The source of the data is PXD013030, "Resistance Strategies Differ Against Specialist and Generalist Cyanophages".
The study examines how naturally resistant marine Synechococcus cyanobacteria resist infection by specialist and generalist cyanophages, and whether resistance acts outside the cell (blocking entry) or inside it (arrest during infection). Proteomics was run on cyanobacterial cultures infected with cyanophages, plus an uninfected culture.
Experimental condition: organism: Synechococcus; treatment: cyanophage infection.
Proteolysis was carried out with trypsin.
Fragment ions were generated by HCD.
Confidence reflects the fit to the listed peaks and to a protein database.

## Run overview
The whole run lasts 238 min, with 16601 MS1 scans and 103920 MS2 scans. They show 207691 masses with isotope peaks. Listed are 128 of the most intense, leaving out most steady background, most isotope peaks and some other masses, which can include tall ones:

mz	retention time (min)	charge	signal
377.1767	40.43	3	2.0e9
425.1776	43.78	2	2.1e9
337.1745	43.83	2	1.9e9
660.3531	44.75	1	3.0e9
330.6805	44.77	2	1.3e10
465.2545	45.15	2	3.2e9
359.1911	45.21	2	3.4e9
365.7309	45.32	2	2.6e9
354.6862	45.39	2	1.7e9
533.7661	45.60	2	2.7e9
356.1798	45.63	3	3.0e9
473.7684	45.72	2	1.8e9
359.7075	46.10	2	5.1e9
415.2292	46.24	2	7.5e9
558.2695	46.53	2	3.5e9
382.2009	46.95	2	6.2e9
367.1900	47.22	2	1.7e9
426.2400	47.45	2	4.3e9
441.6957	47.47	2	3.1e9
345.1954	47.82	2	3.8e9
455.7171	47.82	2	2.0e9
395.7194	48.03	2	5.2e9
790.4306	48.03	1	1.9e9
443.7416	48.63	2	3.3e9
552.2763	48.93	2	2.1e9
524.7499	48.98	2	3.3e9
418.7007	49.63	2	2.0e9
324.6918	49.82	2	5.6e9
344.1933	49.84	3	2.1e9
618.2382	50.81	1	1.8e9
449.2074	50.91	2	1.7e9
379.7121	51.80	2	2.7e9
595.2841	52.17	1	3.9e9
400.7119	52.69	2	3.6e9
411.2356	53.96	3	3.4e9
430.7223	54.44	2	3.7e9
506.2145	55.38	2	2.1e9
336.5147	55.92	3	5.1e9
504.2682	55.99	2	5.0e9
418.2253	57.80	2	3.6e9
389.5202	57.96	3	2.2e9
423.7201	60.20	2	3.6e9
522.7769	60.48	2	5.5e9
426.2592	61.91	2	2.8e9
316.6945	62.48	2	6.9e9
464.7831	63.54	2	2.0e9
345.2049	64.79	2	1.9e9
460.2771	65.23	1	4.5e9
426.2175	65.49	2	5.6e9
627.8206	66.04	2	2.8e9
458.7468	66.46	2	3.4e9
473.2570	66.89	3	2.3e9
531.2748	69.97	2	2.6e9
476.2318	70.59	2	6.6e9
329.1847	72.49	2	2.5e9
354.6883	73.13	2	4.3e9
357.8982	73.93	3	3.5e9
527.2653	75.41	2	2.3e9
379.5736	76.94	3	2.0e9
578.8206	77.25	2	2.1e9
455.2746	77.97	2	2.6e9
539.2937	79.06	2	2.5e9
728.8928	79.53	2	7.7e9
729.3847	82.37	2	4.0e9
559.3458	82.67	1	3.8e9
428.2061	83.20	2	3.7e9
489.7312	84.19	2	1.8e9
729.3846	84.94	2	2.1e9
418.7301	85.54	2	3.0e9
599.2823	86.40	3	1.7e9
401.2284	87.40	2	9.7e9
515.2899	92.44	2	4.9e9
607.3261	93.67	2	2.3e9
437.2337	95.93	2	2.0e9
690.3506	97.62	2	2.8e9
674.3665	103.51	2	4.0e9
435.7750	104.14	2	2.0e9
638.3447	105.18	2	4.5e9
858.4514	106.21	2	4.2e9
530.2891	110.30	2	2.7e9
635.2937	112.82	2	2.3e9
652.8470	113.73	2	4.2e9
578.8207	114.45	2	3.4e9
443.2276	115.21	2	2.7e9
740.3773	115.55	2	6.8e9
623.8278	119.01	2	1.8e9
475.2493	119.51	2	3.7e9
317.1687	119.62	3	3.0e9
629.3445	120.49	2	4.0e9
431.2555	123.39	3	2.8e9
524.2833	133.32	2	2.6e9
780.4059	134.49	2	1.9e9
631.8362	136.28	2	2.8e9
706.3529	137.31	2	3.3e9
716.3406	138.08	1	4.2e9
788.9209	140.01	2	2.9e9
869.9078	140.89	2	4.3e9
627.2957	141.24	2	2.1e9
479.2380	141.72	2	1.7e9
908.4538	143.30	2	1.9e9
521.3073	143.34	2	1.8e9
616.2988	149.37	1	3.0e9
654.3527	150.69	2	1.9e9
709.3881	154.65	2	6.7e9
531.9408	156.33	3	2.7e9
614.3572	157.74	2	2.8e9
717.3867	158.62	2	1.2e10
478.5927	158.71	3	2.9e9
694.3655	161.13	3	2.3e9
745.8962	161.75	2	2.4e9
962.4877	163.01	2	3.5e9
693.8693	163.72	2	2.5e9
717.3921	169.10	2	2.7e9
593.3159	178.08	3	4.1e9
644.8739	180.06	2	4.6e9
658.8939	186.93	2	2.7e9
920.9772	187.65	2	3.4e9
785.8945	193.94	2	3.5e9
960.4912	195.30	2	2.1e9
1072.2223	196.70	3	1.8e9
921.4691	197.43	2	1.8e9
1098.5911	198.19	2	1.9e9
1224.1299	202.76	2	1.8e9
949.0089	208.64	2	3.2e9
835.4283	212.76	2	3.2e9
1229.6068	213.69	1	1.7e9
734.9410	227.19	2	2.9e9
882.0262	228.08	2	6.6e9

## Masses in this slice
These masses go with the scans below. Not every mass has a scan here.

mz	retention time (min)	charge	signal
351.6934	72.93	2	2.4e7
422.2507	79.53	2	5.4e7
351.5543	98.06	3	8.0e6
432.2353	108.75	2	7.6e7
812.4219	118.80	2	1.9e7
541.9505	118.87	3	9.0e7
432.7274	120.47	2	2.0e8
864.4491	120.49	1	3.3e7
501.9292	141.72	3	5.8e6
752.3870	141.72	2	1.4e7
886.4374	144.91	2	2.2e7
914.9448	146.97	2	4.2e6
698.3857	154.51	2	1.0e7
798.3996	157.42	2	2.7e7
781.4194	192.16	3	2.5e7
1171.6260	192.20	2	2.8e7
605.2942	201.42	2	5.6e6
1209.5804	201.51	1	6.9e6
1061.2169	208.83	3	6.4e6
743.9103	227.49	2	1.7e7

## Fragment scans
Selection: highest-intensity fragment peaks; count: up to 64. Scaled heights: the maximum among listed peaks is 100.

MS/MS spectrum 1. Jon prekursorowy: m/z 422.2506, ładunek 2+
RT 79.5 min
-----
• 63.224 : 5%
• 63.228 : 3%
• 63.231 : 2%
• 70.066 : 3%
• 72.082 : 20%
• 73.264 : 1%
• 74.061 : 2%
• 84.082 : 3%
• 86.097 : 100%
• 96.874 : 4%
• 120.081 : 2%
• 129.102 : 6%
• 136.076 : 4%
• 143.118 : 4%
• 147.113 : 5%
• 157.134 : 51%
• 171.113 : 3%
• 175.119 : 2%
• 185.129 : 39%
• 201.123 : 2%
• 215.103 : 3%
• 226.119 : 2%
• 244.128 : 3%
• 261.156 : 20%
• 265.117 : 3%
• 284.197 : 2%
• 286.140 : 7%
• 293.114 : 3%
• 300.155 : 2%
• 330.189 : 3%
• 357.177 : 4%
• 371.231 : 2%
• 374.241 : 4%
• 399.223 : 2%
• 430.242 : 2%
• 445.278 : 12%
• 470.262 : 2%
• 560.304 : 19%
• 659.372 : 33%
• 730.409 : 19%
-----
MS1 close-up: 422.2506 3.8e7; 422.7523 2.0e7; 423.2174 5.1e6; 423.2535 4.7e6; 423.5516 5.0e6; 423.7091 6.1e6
Suggested sequence: LAVDAINK (high)
Matched peaks:
147.113	y1
261.156	y2
374.241	y3
445.278	y4
560.304	y5
659.372	y6
330.189	y6^2
730.409	y7
185.129	b2
284.197	b3
399.223	b4
470.262	b5
129.102	y1-H2O
244.128	y2-NH3
157.134	a2
371.231	a4
143.118	int. AV-CO
171.113	int. AV
215.103	int. VD
286.140	int. AVD
300.155	int. DAI
357.177	int. AVDA
72.082	immonium V
84.082	immonium K-NH3
86.097	immonium L/I

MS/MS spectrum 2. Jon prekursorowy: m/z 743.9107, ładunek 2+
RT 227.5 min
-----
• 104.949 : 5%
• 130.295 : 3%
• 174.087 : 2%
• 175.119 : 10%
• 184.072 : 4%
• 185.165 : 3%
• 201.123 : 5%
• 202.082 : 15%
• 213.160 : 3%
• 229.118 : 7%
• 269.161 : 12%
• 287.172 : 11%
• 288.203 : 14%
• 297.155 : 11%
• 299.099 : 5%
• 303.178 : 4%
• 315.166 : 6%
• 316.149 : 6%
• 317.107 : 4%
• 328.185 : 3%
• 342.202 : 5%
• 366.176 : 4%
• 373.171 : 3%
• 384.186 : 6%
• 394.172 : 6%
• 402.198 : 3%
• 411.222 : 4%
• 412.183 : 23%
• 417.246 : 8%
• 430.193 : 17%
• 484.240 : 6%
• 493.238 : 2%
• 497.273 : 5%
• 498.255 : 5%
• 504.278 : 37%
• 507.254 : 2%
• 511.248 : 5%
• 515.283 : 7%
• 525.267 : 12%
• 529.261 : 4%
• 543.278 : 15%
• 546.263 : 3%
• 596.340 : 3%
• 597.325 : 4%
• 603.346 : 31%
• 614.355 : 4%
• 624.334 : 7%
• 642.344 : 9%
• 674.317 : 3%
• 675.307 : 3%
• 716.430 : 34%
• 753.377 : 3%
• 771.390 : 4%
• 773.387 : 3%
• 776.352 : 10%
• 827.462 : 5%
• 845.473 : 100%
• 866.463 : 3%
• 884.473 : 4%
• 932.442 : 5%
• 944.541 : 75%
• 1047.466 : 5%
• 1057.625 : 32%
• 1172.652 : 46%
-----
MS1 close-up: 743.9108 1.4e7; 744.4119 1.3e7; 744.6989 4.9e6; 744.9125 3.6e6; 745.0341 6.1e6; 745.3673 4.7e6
Suggested sequence: GGSLDLVELVSELR (high)
Matched peaks:
175.119	y1
288.203	y2
417.246	y3
504.278	y4
603.346	y5
716.430	y6
845.473	y7
944.541	y8
1057.625	y9
1172.652	y10
202.082	b3
315.166	b4
430.193	b5
543.278	b6
642.344	b7
771.390	b8
884.473	b9
827.462	y7-H2O
184.072	b3-H2O
297.155	b4-H2O
412.183	b5-H2O
525.267	b6-H2O
624.334	b7-H2O
753.377	b8-H2O
866.463	b9-H2O
174.087	a3
287.172	a4
402.198	a5
515.283	a6
614.355	a7
185.165	int. LV-CO
201.123	int. SL
213.160	int. LV
229.118	int. LD
316.149	int. SLD
328.185	int. DLV
342.202	int. LDL
373.171	int. GSLD

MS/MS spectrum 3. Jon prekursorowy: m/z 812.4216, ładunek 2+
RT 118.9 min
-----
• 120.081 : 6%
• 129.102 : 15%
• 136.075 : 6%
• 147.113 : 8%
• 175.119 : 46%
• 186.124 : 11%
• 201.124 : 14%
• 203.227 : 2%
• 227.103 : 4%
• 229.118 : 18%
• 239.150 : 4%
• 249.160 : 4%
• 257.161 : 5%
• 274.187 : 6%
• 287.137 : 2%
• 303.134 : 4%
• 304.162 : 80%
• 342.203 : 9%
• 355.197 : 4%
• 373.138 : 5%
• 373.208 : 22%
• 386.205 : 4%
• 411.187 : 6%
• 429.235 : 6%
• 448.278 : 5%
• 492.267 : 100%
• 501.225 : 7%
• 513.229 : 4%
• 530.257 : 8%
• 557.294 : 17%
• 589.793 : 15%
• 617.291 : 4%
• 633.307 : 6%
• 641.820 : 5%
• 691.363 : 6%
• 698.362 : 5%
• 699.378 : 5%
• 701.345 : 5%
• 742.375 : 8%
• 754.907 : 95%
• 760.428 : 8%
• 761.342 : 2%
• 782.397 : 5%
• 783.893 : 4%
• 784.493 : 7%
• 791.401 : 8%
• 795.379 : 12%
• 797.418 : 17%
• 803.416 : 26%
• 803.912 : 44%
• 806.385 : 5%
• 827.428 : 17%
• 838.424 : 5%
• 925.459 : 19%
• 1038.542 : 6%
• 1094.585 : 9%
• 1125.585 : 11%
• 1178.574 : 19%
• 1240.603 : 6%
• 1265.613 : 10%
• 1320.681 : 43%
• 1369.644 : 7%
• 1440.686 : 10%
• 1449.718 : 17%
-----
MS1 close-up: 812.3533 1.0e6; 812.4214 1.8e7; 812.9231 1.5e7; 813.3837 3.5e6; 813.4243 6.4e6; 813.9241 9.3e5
Suggested sequence: DILSPDRPLSPEER (high)
Matched peaks:
175.119	y1
304.162	y2
530.257	y4
617.291	y5
827.428	y7
492.267	y8^2
641.820	y11^2
698.362	y12^2
754.907	y13^2
229.118	b2
342.203	b3
429.235	b4
797.418	b7
1094.585	b10
1320.681	b12
1449.718	b13
287.137	y2-NH3
513.229	y4-NH3
1178.574	y10-NH3
589.793	y10-NH3^2
1265.613	y11-NH3
633.307	y11-NH3^2
201.124	a2
803.416	parent-H2O^2
803.912	parent-NH3^2
227.103	int. PE

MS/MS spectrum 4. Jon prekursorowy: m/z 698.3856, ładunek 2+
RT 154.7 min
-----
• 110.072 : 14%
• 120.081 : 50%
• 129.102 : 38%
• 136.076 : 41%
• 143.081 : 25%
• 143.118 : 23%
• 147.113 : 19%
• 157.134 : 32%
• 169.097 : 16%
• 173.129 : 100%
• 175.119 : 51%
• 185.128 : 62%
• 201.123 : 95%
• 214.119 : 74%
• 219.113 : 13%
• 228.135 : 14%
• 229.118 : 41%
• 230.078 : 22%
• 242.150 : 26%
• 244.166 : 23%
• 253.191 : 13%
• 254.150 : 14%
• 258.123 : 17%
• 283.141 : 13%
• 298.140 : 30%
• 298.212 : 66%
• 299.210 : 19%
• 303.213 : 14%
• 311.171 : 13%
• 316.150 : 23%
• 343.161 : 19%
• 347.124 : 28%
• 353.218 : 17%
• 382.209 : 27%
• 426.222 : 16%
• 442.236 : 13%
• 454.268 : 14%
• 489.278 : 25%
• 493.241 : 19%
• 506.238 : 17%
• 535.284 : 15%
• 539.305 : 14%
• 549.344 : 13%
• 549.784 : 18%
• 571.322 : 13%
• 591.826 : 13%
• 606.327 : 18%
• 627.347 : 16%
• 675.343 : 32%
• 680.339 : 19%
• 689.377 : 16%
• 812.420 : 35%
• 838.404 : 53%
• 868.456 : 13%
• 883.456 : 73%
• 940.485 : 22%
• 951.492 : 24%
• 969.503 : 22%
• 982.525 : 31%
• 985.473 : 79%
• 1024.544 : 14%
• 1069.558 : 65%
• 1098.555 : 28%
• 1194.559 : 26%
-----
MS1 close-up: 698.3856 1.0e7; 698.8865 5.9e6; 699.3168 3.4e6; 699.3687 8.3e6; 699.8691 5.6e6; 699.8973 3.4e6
Suggested sequence: AAALSVAC(+57.02)LLNHR (fairly high)
Matched peaks:
175.119	y1
426.222	y3
539.305	y4
812.420	y6
883.456	y7
442.236	y7^2
982.525	y8
1069.558	y9
535.284	y9^2
591.826	y10^2
627.347	y11^2
143.081	b2
214.119	b3
689.377	parent-H2O^2
110.072	immonium H
Probable second peptide in the scan: LALLFYADGEKR, 2+, precursor 698.39. Ions: b2 185.128, b3 298.212, y2 303.213, y4 489.278, y6 675.343, y7 838.404, y8 985.473, y9 1098.555

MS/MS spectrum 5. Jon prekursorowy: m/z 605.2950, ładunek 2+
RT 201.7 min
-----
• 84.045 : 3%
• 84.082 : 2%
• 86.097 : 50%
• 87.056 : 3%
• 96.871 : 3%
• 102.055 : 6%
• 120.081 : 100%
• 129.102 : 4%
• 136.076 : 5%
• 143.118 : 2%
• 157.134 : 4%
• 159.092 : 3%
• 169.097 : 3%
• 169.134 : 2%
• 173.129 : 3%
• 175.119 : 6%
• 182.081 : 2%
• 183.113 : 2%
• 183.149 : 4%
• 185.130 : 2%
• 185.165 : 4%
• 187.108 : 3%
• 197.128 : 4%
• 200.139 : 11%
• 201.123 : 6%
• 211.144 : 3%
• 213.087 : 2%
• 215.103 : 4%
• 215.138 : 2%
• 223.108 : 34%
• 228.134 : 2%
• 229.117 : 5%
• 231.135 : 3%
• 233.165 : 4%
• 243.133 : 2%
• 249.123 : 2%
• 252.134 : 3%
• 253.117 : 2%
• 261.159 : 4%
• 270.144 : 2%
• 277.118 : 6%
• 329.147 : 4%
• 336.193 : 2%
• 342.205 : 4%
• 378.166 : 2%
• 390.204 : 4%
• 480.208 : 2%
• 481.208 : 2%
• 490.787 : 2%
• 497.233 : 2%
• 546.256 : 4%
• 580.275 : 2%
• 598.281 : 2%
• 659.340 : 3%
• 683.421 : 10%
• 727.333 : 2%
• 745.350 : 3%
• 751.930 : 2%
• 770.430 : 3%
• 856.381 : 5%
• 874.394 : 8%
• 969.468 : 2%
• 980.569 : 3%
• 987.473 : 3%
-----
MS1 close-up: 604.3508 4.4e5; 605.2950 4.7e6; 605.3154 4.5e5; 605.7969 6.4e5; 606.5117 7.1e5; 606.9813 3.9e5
Suggested sequence: VDNPATFELFG (high)
Matched peaks:
223.108	y2
336.193	y3
215.103	b2
329.147	b3
497.233	b5
598.281	b6
745.350	b7
874.394	b8
987.473	b9
480.208	b5-NH3
580.275	b6-H2O
727.333	b7-H2O
856.381	b8-H2O
969.468	b9-H2O
187.108	a2
169.097	int. PA
215.138	int. EL-CO
233.165	int. LF-CO
243.133	int. EL
249.123	int. TF
252.134	int. PAT-H2O
261.159	int. LF
270.144	int. PAT
277.118	int. FE
378.166	int. TFE
390.204	int. FEL
546.256	int. PATFE
659.340	int. PATFEL
84.045	immonium E-H2O
86.097	immonium L/I
87.056	immonium N
102.055	immonium E
120.081	immonium F

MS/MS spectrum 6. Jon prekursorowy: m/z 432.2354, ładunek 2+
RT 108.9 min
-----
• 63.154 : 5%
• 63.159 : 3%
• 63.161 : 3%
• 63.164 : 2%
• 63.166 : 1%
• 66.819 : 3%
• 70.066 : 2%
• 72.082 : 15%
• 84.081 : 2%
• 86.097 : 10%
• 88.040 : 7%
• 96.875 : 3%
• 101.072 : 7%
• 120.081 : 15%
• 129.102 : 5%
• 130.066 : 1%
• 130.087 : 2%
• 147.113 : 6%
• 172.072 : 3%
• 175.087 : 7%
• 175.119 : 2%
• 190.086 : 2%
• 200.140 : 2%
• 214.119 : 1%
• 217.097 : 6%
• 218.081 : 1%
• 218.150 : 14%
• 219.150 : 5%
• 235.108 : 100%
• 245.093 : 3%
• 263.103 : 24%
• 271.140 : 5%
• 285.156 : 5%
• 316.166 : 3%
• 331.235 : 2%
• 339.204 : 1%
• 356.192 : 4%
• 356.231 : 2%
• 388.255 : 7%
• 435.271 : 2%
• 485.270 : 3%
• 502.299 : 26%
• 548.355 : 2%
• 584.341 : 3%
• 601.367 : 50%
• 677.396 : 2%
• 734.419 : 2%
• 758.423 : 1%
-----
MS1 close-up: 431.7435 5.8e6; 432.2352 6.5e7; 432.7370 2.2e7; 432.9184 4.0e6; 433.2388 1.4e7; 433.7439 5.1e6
Suggested sequence: DFVNGLAK (high)
Matched peaks:
147.113	y1
218.150	y2
331.235	y3
388.255	y4
502.299	y5
601.367	y6
263.103	b2
129.102	y1-H2O
130.087	y1-NH3
200.140	y2-H2O
485.270	y5-NH3
584.341	y6-NH3
245.093	b2-H2O
88.040	a1
235.108	a2
172.072	int. NG
214.119	int. VN
271.140	int. VNG
285.156	int. NGL
356.192	int. NGLA
72.082	immonium V
84.081	immonium K-NH3
86.097	immonium L/I
120.081	immonium F

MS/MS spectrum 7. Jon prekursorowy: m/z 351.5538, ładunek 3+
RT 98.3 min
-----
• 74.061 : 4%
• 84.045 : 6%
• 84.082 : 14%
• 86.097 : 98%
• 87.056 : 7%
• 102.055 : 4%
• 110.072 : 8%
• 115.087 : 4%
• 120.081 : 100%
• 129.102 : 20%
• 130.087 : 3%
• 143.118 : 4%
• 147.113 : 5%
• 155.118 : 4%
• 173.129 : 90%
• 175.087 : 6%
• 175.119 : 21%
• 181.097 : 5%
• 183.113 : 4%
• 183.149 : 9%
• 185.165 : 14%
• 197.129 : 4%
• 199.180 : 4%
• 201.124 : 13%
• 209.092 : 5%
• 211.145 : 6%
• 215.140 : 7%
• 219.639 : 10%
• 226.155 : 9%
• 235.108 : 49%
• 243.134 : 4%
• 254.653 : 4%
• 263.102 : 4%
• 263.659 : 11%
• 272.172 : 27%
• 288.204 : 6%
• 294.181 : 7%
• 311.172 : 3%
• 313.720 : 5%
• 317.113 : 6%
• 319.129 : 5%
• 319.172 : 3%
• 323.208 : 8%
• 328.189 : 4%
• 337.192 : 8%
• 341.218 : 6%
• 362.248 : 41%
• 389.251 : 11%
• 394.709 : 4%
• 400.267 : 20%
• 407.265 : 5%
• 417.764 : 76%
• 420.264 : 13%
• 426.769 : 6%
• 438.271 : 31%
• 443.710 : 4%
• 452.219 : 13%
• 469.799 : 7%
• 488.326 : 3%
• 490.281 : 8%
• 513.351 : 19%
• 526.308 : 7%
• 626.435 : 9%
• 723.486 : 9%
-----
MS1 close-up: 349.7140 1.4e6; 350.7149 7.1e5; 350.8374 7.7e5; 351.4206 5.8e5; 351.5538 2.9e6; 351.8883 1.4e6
Suggested sequence: SLEPLLKPR (high)
Matched peaks:
175.119	y1
272.172	y2
400.267	y3
513.351	y4
626.435	y5
313.720	y5^2
723.486	y6
362.248	y6^2
426.769	y7^2
201.124	b2
417.764	y7-H2O^2
183.113	b2-H2O
173.129	a2
183.149	int. PL-CO
211.145	int. PL
215.140	int. LE-CO
226.155	int. KP
243.134	int. LE
84.045	immonium E-H2O
84.082	immonium K-NH3
86.097	immonium L/I
102.055	immonium E

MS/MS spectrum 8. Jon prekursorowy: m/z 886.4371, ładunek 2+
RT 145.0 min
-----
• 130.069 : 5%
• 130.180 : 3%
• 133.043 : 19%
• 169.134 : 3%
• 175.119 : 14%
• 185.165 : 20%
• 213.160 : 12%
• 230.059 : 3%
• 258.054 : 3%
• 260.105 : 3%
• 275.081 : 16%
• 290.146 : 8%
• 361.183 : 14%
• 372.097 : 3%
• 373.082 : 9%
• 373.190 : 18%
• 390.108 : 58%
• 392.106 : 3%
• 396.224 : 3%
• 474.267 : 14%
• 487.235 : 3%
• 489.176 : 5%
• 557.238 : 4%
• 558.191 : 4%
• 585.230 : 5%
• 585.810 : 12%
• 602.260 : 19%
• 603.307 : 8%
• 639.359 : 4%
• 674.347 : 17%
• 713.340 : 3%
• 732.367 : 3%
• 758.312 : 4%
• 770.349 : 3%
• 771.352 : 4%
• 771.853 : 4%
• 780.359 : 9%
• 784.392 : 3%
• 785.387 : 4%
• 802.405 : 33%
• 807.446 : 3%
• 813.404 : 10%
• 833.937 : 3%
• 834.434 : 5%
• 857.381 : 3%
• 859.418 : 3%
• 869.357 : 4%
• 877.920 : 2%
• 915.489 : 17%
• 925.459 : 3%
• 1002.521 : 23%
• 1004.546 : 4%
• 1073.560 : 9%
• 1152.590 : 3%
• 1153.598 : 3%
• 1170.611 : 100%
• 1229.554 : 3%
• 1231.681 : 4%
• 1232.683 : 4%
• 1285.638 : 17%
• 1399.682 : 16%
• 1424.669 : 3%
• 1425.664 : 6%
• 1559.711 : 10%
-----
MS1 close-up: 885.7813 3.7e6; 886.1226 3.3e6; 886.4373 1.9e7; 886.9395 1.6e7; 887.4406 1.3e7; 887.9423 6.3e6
Suggested sequence: LVC(+57.02)NDPASIQAELADR (high)
Matched peaks:
175.119	y1
290.146	y2
361.183	y3
474.267	y4
603.307	y5
674.347	y6
802.405	y7
915.489	y8
1002.521	y9
1073.560	y10
1170.611	y11
585.810	y11^2
1285.638	y12
1399.682	y13
1559.711	y14
780.359	y14^2
213.160	b2
373.190	b3
487.235	b4
602.260	b5
770.349	b7
857.381	b8
784.392	y7-H2O
1152.590	y11-H2O
771.352	y14-H2O^2
771.853	y14-NH3^2
585.230	b5-NH3
185.165	a2
877.920	parent-NH3^2
260.105	int. VC(+57.02)
275.081	int. C(+57.02)N
390.108	int. C(+57.02)ND
489.176	int. VC(+57.02)ND
133.043	immonium C(cam)
1153.598	y11-H2O isotope

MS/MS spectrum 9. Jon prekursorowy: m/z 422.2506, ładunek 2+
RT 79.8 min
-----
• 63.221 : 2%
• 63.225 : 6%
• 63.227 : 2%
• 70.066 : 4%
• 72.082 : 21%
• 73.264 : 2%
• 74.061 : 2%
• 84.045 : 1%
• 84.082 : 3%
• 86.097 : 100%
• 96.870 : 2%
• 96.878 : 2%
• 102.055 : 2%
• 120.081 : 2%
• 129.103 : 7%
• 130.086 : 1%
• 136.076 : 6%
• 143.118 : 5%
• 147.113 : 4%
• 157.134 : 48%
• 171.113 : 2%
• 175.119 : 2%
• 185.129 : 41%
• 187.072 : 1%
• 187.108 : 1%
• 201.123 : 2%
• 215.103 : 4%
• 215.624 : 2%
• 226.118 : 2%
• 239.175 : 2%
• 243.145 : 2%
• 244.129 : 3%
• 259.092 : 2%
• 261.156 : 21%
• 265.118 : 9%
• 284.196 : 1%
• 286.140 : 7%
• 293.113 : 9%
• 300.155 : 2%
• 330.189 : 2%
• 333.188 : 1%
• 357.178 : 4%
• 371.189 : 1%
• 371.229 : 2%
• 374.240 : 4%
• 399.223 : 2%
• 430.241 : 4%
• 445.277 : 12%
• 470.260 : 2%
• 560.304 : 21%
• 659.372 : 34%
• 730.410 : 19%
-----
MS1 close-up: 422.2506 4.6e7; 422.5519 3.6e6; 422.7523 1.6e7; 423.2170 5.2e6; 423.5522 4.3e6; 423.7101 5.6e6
Same precursor as scan 1 and at about the same time. Recurring here: scan 1's y1, y2, y3, y4, y5, y6, y6^2 and y7.
Suggested sequence: LAVDAINK (high)
Matched peaks:
147.113	y1
261.156	y2
374.240	y3
445.277	y4
560.304	y5
659.372	y6
330.189	y6^2
730.410	y7
185.129	b2
284.196	b3
399.223	b4
470.260	b5
129.103	y1-H2O
130.086	y1-NH3
243.145	y2-H2O
244.129	y2-NH3
157.134	a2
371.229	a4
143.118	int. AV-CO
171.113	int. AV
187.072	int. DA
187.108	int. VD-CO
215.103	int. VD
286.140	int. AVD
300.155	int. DAI
357.178	int. AVDA
72.082	immonium V
84.082	immonium K-NH3
86.097	immonium L/I

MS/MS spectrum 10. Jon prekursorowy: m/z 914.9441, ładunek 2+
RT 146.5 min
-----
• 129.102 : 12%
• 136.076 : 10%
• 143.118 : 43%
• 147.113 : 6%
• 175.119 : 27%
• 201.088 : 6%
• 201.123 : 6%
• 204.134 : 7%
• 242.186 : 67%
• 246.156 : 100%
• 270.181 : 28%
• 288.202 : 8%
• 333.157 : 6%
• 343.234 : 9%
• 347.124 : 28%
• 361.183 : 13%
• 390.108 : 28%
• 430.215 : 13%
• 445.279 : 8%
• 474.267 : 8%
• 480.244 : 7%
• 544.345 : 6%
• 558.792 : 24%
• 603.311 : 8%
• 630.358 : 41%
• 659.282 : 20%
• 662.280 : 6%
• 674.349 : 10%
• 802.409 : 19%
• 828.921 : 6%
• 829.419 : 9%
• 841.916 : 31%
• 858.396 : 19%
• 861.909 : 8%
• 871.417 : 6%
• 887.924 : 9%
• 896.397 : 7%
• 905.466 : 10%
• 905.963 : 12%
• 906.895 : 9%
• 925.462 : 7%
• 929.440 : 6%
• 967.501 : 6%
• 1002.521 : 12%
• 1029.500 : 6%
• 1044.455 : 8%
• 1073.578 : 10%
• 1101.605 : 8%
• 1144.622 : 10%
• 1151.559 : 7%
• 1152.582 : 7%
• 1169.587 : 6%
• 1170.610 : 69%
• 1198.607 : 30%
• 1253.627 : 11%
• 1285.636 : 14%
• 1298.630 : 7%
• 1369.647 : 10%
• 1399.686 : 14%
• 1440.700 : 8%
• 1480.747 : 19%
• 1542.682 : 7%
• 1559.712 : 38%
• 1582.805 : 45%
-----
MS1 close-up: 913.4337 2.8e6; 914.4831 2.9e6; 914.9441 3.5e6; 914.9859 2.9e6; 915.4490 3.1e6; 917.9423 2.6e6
Compared with scan 8, the neutral mass is about 57.01 Da heavier. Recurring here: scan 8's y5, y6, y7, y9, y11, y12, y13 and y14. Moved by the same mass: scan 8's b2 to 270.181, b3 to 430.215, b5 to 659.282.
Suggested sequence: (+57.02)-LVC(+57.02)NDPASIQAELADR (low)
Matched peaks:
175.119	y1
361.183	y3
474.267	y4
603.311	y5
674.349	y6
802.409	y7
1002.521	y9
1170.610	y11
1285.636	y12
1399.686	y13
1559.712	y14
270.181	b2
430.215	b3
659.282	b5
1542.682	y14-NH3
896.397	b8-H2O
143.118	a1
242.186	a2
201.088	int. AE
201.123	int. SI
390.108	int. C(+57.02)ND

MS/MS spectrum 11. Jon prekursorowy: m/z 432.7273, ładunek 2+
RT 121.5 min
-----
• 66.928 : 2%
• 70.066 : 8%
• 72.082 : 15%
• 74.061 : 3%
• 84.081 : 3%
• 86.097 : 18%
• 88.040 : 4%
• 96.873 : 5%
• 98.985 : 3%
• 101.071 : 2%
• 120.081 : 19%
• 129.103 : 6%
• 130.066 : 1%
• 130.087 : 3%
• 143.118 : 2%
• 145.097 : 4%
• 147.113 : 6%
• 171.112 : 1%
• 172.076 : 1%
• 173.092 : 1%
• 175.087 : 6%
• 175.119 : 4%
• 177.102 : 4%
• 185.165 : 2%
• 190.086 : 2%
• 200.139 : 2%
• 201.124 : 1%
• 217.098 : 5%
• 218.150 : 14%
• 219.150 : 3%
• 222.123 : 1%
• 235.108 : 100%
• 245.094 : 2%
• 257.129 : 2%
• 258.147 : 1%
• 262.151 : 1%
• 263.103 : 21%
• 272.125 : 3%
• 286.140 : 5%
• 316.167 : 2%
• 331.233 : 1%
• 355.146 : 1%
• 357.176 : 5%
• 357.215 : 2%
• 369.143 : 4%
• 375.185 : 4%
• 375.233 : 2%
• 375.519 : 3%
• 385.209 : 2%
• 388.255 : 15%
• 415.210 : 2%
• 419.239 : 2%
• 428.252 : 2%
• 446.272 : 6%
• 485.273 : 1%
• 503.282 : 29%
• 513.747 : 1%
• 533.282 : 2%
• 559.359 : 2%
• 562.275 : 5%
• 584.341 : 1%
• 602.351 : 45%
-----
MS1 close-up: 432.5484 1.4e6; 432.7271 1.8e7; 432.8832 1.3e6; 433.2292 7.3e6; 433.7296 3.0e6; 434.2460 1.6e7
Against scan 6, the neutral mass is about 0.98 Da heavier. The peaks in common include that scan's b2, y1, y2, y3 and y4. Shifted by that mass: that scan's y5 to 503.282, y6 to 602.351.
Suggested sequence: DFVN(+0.98)GLAK (high)
Matched peaks:
147.113	y1
218.150	y2
331.233	y3
388.255	y4
503.282	y5
602.351	y6
263.103	b2
129.103	y1-H2O
130.087	y1-NH3
200.139	y2-H2O
201.124	y2-NH3
245.094	b2-H2O
88.040	a1
235.108	a2
143.118	int. GL-CO
171.112	int. GL
272.125	int. VN(+0.98)G
286.140	int. N(+0.98)GL
357.176	int. N(+0.98)GLA
385.209	int. VN(+0.98)GL
72.082	immonium V
84.081	immonium K-NH3
86.097	immonium L/I
120.081	immonium F

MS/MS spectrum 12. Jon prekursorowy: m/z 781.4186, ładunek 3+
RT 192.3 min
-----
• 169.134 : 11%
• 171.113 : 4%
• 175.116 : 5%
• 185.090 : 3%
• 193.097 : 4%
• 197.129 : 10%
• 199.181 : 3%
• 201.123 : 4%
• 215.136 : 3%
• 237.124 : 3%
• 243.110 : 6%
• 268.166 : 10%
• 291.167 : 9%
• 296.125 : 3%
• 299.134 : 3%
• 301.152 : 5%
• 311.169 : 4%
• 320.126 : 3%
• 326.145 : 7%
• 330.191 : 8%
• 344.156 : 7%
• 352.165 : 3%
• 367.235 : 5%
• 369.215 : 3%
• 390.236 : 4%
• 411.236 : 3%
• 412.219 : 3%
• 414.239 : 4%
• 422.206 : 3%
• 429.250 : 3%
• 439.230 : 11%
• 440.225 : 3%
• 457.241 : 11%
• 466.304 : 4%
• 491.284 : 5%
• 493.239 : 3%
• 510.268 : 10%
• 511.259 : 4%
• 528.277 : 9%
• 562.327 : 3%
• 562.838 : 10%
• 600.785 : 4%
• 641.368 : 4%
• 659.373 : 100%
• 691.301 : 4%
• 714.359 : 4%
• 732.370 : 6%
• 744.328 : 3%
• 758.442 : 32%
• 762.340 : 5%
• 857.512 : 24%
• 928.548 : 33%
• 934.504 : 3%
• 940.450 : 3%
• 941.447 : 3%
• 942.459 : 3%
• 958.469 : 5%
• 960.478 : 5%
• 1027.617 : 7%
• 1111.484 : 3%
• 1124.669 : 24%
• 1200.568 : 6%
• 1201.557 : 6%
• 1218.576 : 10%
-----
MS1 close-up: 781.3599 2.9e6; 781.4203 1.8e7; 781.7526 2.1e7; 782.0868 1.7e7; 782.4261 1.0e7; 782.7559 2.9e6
Suggested sequence: GGQTLAGFDLGNSPVAVVPATVSGK (high)
Matched peaks:
291.167	y3
390.236	y4
491.284	y5
659.373	y7
330.191	y7^2
758.442	y8
857.512	y9
928.548	y10
1027.617	y11
1124.669	y12
562.838	y12^2
243.110	b3
344.156	b4
457.241	b5
528.277	b6
732.370	b8
960.478	b10
1218.576	b13
641.368	y7-H2O
934.504	y20-H2O^2
326.145	b4-H2O
439.230	b5-H2O
510.268	b6-H2O
714.359	b8-H2O
1200.568	b13-H2O
1201.557	b13-NH3
429.250	a5
169.134	int. PV-CO
171.113	int. LG
197.129	int. PV
201.123	int. TV
268.166	int. PVA
299.134	int. NSP
320.126	int. GFD
367.235	int. PVAV
369.215	int. VPAT
466.304	int. PVAVV

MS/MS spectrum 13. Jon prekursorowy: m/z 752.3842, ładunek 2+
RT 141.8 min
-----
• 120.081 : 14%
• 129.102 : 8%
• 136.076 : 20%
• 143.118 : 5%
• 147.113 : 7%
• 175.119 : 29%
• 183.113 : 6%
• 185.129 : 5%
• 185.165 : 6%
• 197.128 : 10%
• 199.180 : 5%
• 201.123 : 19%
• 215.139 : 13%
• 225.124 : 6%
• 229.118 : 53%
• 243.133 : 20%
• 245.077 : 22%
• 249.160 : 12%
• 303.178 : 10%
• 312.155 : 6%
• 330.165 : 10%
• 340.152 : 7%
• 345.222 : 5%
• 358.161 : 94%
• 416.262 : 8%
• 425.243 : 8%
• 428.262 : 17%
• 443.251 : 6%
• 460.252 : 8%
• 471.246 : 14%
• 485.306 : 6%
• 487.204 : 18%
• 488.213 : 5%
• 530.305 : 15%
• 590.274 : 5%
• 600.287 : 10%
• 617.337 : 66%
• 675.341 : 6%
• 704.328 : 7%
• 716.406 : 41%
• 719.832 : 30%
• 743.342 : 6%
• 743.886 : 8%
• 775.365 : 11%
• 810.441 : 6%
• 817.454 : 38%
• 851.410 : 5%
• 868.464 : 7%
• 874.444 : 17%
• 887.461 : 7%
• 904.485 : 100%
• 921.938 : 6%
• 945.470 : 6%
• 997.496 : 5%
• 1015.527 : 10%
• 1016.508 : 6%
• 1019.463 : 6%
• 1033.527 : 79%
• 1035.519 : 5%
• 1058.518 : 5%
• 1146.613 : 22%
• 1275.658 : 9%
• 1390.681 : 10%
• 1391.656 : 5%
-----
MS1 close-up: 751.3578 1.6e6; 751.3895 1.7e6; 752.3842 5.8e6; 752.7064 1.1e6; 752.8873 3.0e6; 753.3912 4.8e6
Suggested sequence: IDELESTVSNLQR (high)
Matched peaks:
175.119	y1
303.178	y2
416.262	y3
530.305	y4
617.337	y5
716.406	y6
817.454	y7
904.485	y8
1033.527	y9
1146.613	y10
1275.658	y11
1390.681	y12
229.118	b2
358.161	b3
471.246	b4
600.287	b5
887.461	y8-NH3
1015.527	y9-H2O
1016.508	y9-NH3
340.152	b3-H2O
201.123	a2
330.165	a3
443.251	a4
215.139	int. EL-CO
225.124	int. EL-H2O
243.133	int. EL
245.077	int. DE
487.204	int. DELE

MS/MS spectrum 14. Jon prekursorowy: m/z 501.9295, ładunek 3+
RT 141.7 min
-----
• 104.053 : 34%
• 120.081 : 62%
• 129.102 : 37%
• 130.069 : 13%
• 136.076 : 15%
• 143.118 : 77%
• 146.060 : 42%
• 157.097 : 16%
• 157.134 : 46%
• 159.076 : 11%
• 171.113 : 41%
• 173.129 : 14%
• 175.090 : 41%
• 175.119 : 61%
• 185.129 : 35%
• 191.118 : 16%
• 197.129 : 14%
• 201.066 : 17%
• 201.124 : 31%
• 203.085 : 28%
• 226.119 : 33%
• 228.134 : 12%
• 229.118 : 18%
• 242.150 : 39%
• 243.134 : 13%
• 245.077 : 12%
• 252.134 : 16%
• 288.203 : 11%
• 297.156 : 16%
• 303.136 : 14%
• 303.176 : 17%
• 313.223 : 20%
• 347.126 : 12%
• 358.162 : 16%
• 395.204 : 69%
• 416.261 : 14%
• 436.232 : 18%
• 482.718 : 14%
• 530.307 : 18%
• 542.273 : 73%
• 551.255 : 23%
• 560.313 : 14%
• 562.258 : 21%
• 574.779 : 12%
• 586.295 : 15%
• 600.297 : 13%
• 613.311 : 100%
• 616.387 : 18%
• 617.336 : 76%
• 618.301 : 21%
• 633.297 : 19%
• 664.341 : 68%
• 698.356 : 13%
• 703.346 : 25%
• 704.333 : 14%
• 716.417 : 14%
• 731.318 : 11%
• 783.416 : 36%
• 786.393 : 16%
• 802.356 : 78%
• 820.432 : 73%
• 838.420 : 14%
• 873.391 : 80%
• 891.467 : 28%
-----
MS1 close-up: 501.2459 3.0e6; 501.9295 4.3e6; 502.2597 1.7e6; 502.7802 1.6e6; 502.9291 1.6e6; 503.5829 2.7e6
Same neutral mass as scan 13, at another charge and at about the same time. Recurring here: that scan's b2, b3, b5, y1, y2, y3, y4 and y5.
Suggested sequence: IDELESTVSNLQR (fairly high)
Matched peaks:
175.119	y1
303.176	y2
416.261	y3
530.307	y4
617.336	y5
229.118	b2
358.162	b3
600.297	b5
201.124	a2

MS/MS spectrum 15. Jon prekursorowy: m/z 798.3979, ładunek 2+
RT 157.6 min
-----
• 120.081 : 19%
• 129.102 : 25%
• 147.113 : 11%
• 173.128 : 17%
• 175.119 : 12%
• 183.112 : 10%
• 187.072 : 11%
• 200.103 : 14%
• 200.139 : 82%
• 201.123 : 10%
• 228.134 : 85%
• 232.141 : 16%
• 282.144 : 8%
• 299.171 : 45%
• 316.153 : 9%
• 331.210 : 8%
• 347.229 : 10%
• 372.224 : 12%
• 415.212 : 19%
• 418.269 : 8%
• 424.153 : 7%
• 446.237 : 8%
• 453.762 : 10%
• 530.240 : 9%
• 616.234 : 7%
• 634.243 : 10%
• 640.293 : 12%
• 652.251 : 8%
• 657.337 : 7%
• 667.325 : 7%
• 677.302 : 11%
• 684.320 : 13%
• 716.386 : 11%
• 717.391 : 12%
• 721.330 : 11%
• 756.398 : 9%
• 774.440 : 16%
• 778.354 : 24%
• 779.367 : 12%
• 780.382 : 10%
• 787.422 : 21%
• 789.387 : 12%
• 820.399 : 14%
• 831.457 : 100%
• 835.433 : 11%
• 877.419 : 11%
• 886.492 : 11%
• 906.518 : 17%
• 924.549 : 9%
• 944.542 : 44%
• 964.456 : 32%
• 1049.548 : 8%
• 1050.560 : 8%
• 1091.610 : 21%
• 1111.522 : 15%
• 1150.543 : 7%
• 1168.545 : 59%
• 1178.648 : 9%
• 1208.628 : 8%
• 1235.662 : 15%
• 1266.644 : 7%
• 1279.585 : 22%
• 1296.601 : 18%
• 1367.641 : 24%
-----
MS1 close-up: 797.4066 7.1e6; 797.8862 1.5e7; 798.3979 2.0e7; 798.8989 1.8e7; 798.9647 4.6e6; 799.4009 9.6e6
Suggested sequence: ADSSGSFIGGGELASLK (high)
Matched peaks:
147.113	y1
347.229	y3
418.269	y4
774.440	y8
831.457	y9
944.542	y10
1091.610	y11
1178.648	y12
1235.662	y13
187.072	b2
652.251	b7
129.102	y1-H2O
634.243	b7-H2O
789.387	parent-H2O^2
120.081	immonium F
Probable second peptide in the scan: NLAQGFSVTFDHMK, 2+, precursor 797.89. Ions: b2 228.134, b3 299.171, y3 415.212, y4 530.240, y6 778.354, y7 877.419, y8 964.456, y9 1111.522, y10 1168.545, y11 1296.601, y12 1367.641

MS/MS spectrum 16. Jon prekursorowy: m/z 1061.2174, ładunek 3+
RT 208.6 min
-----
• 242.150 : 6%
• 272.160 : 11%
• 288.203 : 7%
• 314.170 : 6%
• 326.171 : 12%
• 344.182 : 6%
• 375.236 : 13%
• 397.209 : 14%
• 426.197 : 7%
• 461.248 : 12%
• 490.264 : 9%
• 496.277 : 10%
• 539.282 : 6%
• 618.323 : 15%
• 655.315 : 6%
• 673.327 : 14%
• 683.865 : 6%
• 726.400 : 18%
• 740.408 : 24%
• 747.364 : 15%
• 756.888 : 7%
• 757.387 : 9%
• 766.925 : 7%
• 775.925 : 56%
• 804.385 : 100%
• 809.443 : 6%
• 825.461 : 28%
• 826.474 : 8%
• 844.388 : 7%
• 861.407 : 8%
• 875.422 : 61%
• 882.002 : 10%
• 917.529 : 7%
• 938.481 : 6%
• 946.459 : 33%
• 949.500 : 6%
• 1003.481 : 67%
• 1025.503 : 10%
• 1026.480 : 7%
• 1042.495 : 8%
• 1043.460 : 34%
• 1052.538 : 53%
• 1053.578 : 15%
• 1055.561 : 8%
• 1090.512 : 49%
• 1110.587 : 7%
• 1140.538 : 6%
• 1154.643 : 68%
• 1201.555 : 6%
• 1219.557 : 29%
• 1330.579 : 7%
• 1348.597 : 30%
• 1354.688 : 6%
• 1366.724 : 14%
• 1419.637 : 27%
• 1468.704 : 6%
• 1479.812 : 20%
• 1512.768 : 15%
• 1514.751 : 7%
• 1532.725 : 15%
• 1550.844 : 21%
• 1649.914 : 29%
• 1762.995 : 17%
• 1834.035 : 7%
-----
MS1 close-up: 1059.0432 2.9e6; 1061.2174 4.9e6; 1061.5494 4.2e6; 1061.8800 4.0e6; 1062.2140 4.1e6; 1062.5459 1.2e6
Suggested sequence: VVLEVLDRETPDIAVLAEESGAAGEQDSLR (high)
Matched peaks:
288.203	y2
375.236	y3
490.264	y4
618.323	y5
747.364	y6
804.385	y7
875.422	y8
946.459	y9
1003.481	y10
1090.512	y11
1219.557	y12
1348.597	y13
1419.637	y14
1532.725	y15
1154.643	b10
1366.724	b12
683.865	b12^2
1479.812	b13
740.408	b13^2
1550.844	b14
775.925	b14^2
1649.914	b15
825.461	b15^2
1762.995	b16
882.002	b16^2
1834.035	b17
917.529	b17^2
1201.555	y12-H2O
1330.579	y13-H2O
766.925	b14-H2O^2
314.170	int. LAE
326.171	int. PDI
397.209	int. PDIA
496.277	int. PDIAV

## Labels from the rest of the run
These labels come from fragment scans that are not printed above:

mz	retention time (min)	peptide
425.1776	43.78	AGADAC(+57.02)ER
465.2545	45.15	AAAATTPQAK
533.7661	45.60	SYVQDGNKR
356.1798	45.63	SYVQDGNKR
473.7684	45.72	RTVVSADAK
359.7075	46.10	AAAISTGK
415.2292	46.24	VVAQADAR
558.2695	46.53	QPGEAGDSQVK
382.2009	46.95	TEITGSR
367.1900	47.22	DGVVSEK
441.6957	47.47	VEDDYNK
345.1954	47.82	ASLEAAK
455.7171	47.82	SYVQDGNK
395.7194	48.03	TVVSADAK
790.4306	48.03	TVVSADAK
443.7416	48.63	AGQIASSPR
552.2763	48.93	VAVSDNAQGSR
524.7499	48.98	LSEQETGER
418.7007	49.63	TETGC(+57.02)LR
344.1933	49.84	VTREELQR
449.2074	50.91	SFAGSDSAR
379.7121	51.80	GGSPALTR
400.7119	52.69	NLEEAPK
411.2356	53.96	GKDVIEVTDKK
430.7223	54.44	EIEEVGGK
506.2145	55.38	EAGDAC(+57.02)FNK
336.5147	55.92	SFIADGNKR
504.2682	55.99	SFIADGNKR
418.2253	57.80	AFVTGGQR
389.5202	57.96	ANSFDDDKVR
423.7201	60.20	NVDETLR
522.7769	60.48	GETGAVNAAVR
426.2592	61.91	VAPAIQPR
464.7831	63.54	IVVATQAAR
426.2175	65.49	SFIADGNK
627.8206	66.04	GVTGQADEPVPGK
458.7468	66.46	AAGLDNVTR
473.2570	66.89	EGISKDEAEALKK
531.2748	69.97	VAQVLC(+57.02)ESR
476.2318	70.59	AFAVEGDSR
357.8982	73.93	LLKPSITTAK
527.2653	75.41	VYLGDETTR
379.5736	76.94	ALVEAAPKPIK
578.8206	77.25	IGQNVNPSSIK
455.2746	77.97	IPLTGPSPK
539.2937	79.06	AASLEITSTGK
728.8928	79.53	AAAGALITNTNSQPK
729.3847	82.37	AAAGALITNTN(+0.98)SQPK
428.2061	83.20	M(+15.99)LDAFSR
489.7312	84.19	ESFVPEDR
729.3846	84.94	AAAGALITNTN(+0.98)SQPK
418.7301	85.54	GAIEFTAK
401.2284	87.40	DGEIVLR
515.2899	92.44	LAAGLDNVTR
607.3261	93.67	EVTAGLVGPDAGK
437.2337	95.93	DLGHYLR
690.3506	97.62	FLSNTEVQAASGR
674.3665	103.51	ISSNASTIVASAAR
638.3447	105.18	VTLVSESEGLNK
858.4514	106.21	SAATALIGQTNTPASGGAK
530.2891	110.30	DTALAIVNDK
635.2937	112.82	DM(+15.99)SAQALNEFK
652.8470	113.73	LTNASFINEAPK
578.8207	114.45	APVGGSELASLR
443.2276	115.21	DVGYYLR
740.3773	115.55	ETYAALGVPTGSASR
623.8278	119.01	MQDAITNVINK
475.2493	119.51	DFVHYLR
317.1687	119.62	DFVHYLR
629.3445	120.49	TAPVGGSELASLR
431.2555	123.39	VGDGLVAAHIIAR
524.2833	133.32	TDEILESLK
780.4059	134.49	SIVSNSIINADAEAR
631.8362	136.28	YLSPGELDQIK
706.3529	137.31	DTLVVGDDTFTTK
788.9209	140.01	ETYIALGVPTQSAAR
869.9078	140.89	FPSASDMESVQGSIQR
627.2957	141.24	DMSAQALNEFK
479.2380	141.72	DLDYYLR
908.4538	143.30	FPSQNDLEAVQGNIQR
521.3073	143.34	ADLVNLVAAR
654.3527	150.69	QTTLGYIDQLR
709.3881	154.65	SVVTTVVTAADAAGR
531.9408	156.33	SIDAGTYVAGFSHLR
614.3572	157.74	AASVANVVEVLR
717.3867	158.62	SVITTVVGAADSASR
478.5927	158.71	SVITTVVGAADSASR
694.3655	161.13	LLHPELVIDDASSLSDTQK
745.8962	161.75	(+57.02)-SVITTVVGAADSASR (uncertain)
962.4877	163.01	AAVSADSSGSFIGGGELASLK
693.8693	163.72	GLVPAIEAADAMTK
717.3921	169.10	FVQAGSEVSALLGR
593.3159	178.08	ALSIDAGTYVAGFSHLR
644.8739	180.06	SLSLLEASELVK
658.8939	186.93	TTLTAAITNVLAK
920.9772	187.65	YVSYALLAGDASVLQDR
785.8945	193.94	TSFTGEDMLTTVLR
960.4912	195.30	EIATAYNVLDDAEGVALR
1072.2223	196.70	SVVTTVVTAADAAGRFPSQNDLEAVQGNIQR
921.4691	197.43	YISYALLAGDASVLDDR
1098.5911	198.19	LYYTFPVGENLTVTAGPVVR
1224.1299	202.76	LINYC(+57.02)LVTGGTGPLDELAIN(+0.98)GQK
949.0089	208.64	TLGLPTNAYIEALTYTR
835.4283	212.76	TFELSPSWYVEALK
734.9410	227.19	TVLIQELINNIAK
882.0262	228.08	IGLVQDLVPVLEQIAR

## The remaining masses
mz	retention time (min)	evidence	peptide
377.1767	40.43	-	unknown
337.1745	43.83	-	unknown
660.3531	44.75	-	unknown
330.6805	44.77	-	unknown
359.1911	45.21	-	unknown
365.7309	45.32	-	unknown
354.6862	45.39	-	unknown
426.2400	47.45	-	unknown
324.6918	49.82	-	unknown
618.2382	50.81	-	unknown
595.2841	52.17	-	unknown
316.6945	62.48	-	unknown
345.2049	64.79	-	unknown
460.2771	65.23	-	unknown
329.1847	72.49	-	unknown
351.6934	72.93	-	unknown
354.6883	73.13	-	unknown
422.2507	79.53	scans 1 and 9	LAVDAINK
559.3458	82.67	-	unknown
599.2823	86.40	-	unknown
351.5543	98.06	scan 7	SLEPLLKPR
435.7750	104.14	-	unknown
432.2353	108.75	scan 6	DFVNGLAK
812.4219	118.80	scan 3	DILSPDRPLSPEER
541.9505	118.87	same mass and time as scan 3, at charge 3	DILSPDRPLSPEER
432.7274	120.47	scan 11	DFVN(+0.98)GLAK
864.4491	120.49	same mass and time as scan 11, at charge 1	DFVN(+0.98)GLAK
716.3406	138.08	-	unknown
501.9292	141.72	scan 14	IDELESTVSNLQR
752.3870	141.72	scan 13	IDELESTVSNLQR
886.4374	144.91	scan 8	LVC(+57.02)NDPASIQAELADR
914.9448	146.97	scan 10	(+57.02)-LVC(+57.02)NDPASIQAELADR (uncertain)
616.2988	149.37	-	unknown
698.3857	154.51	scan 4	AAALSVAC(+57.02)LLNHR
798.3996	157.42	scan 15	ADSSGSFIGGGELASLK
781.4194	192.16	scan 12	GGQTLAGFDLGNSPVAVVPATVSGK
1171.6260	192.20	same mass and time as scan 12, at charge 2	GGQTLAGFDLGNSPVAVVPATVSGK
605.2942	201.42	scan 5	VDNPATFELFG
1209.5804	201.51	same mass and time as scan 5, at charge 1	VDNPATFELFG
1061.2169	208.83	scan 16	VVLEVLDRETPDIAVLAEESGAAGEQDSLR
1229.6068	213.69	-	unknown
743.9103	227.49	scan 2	GGSLDLVELVSELR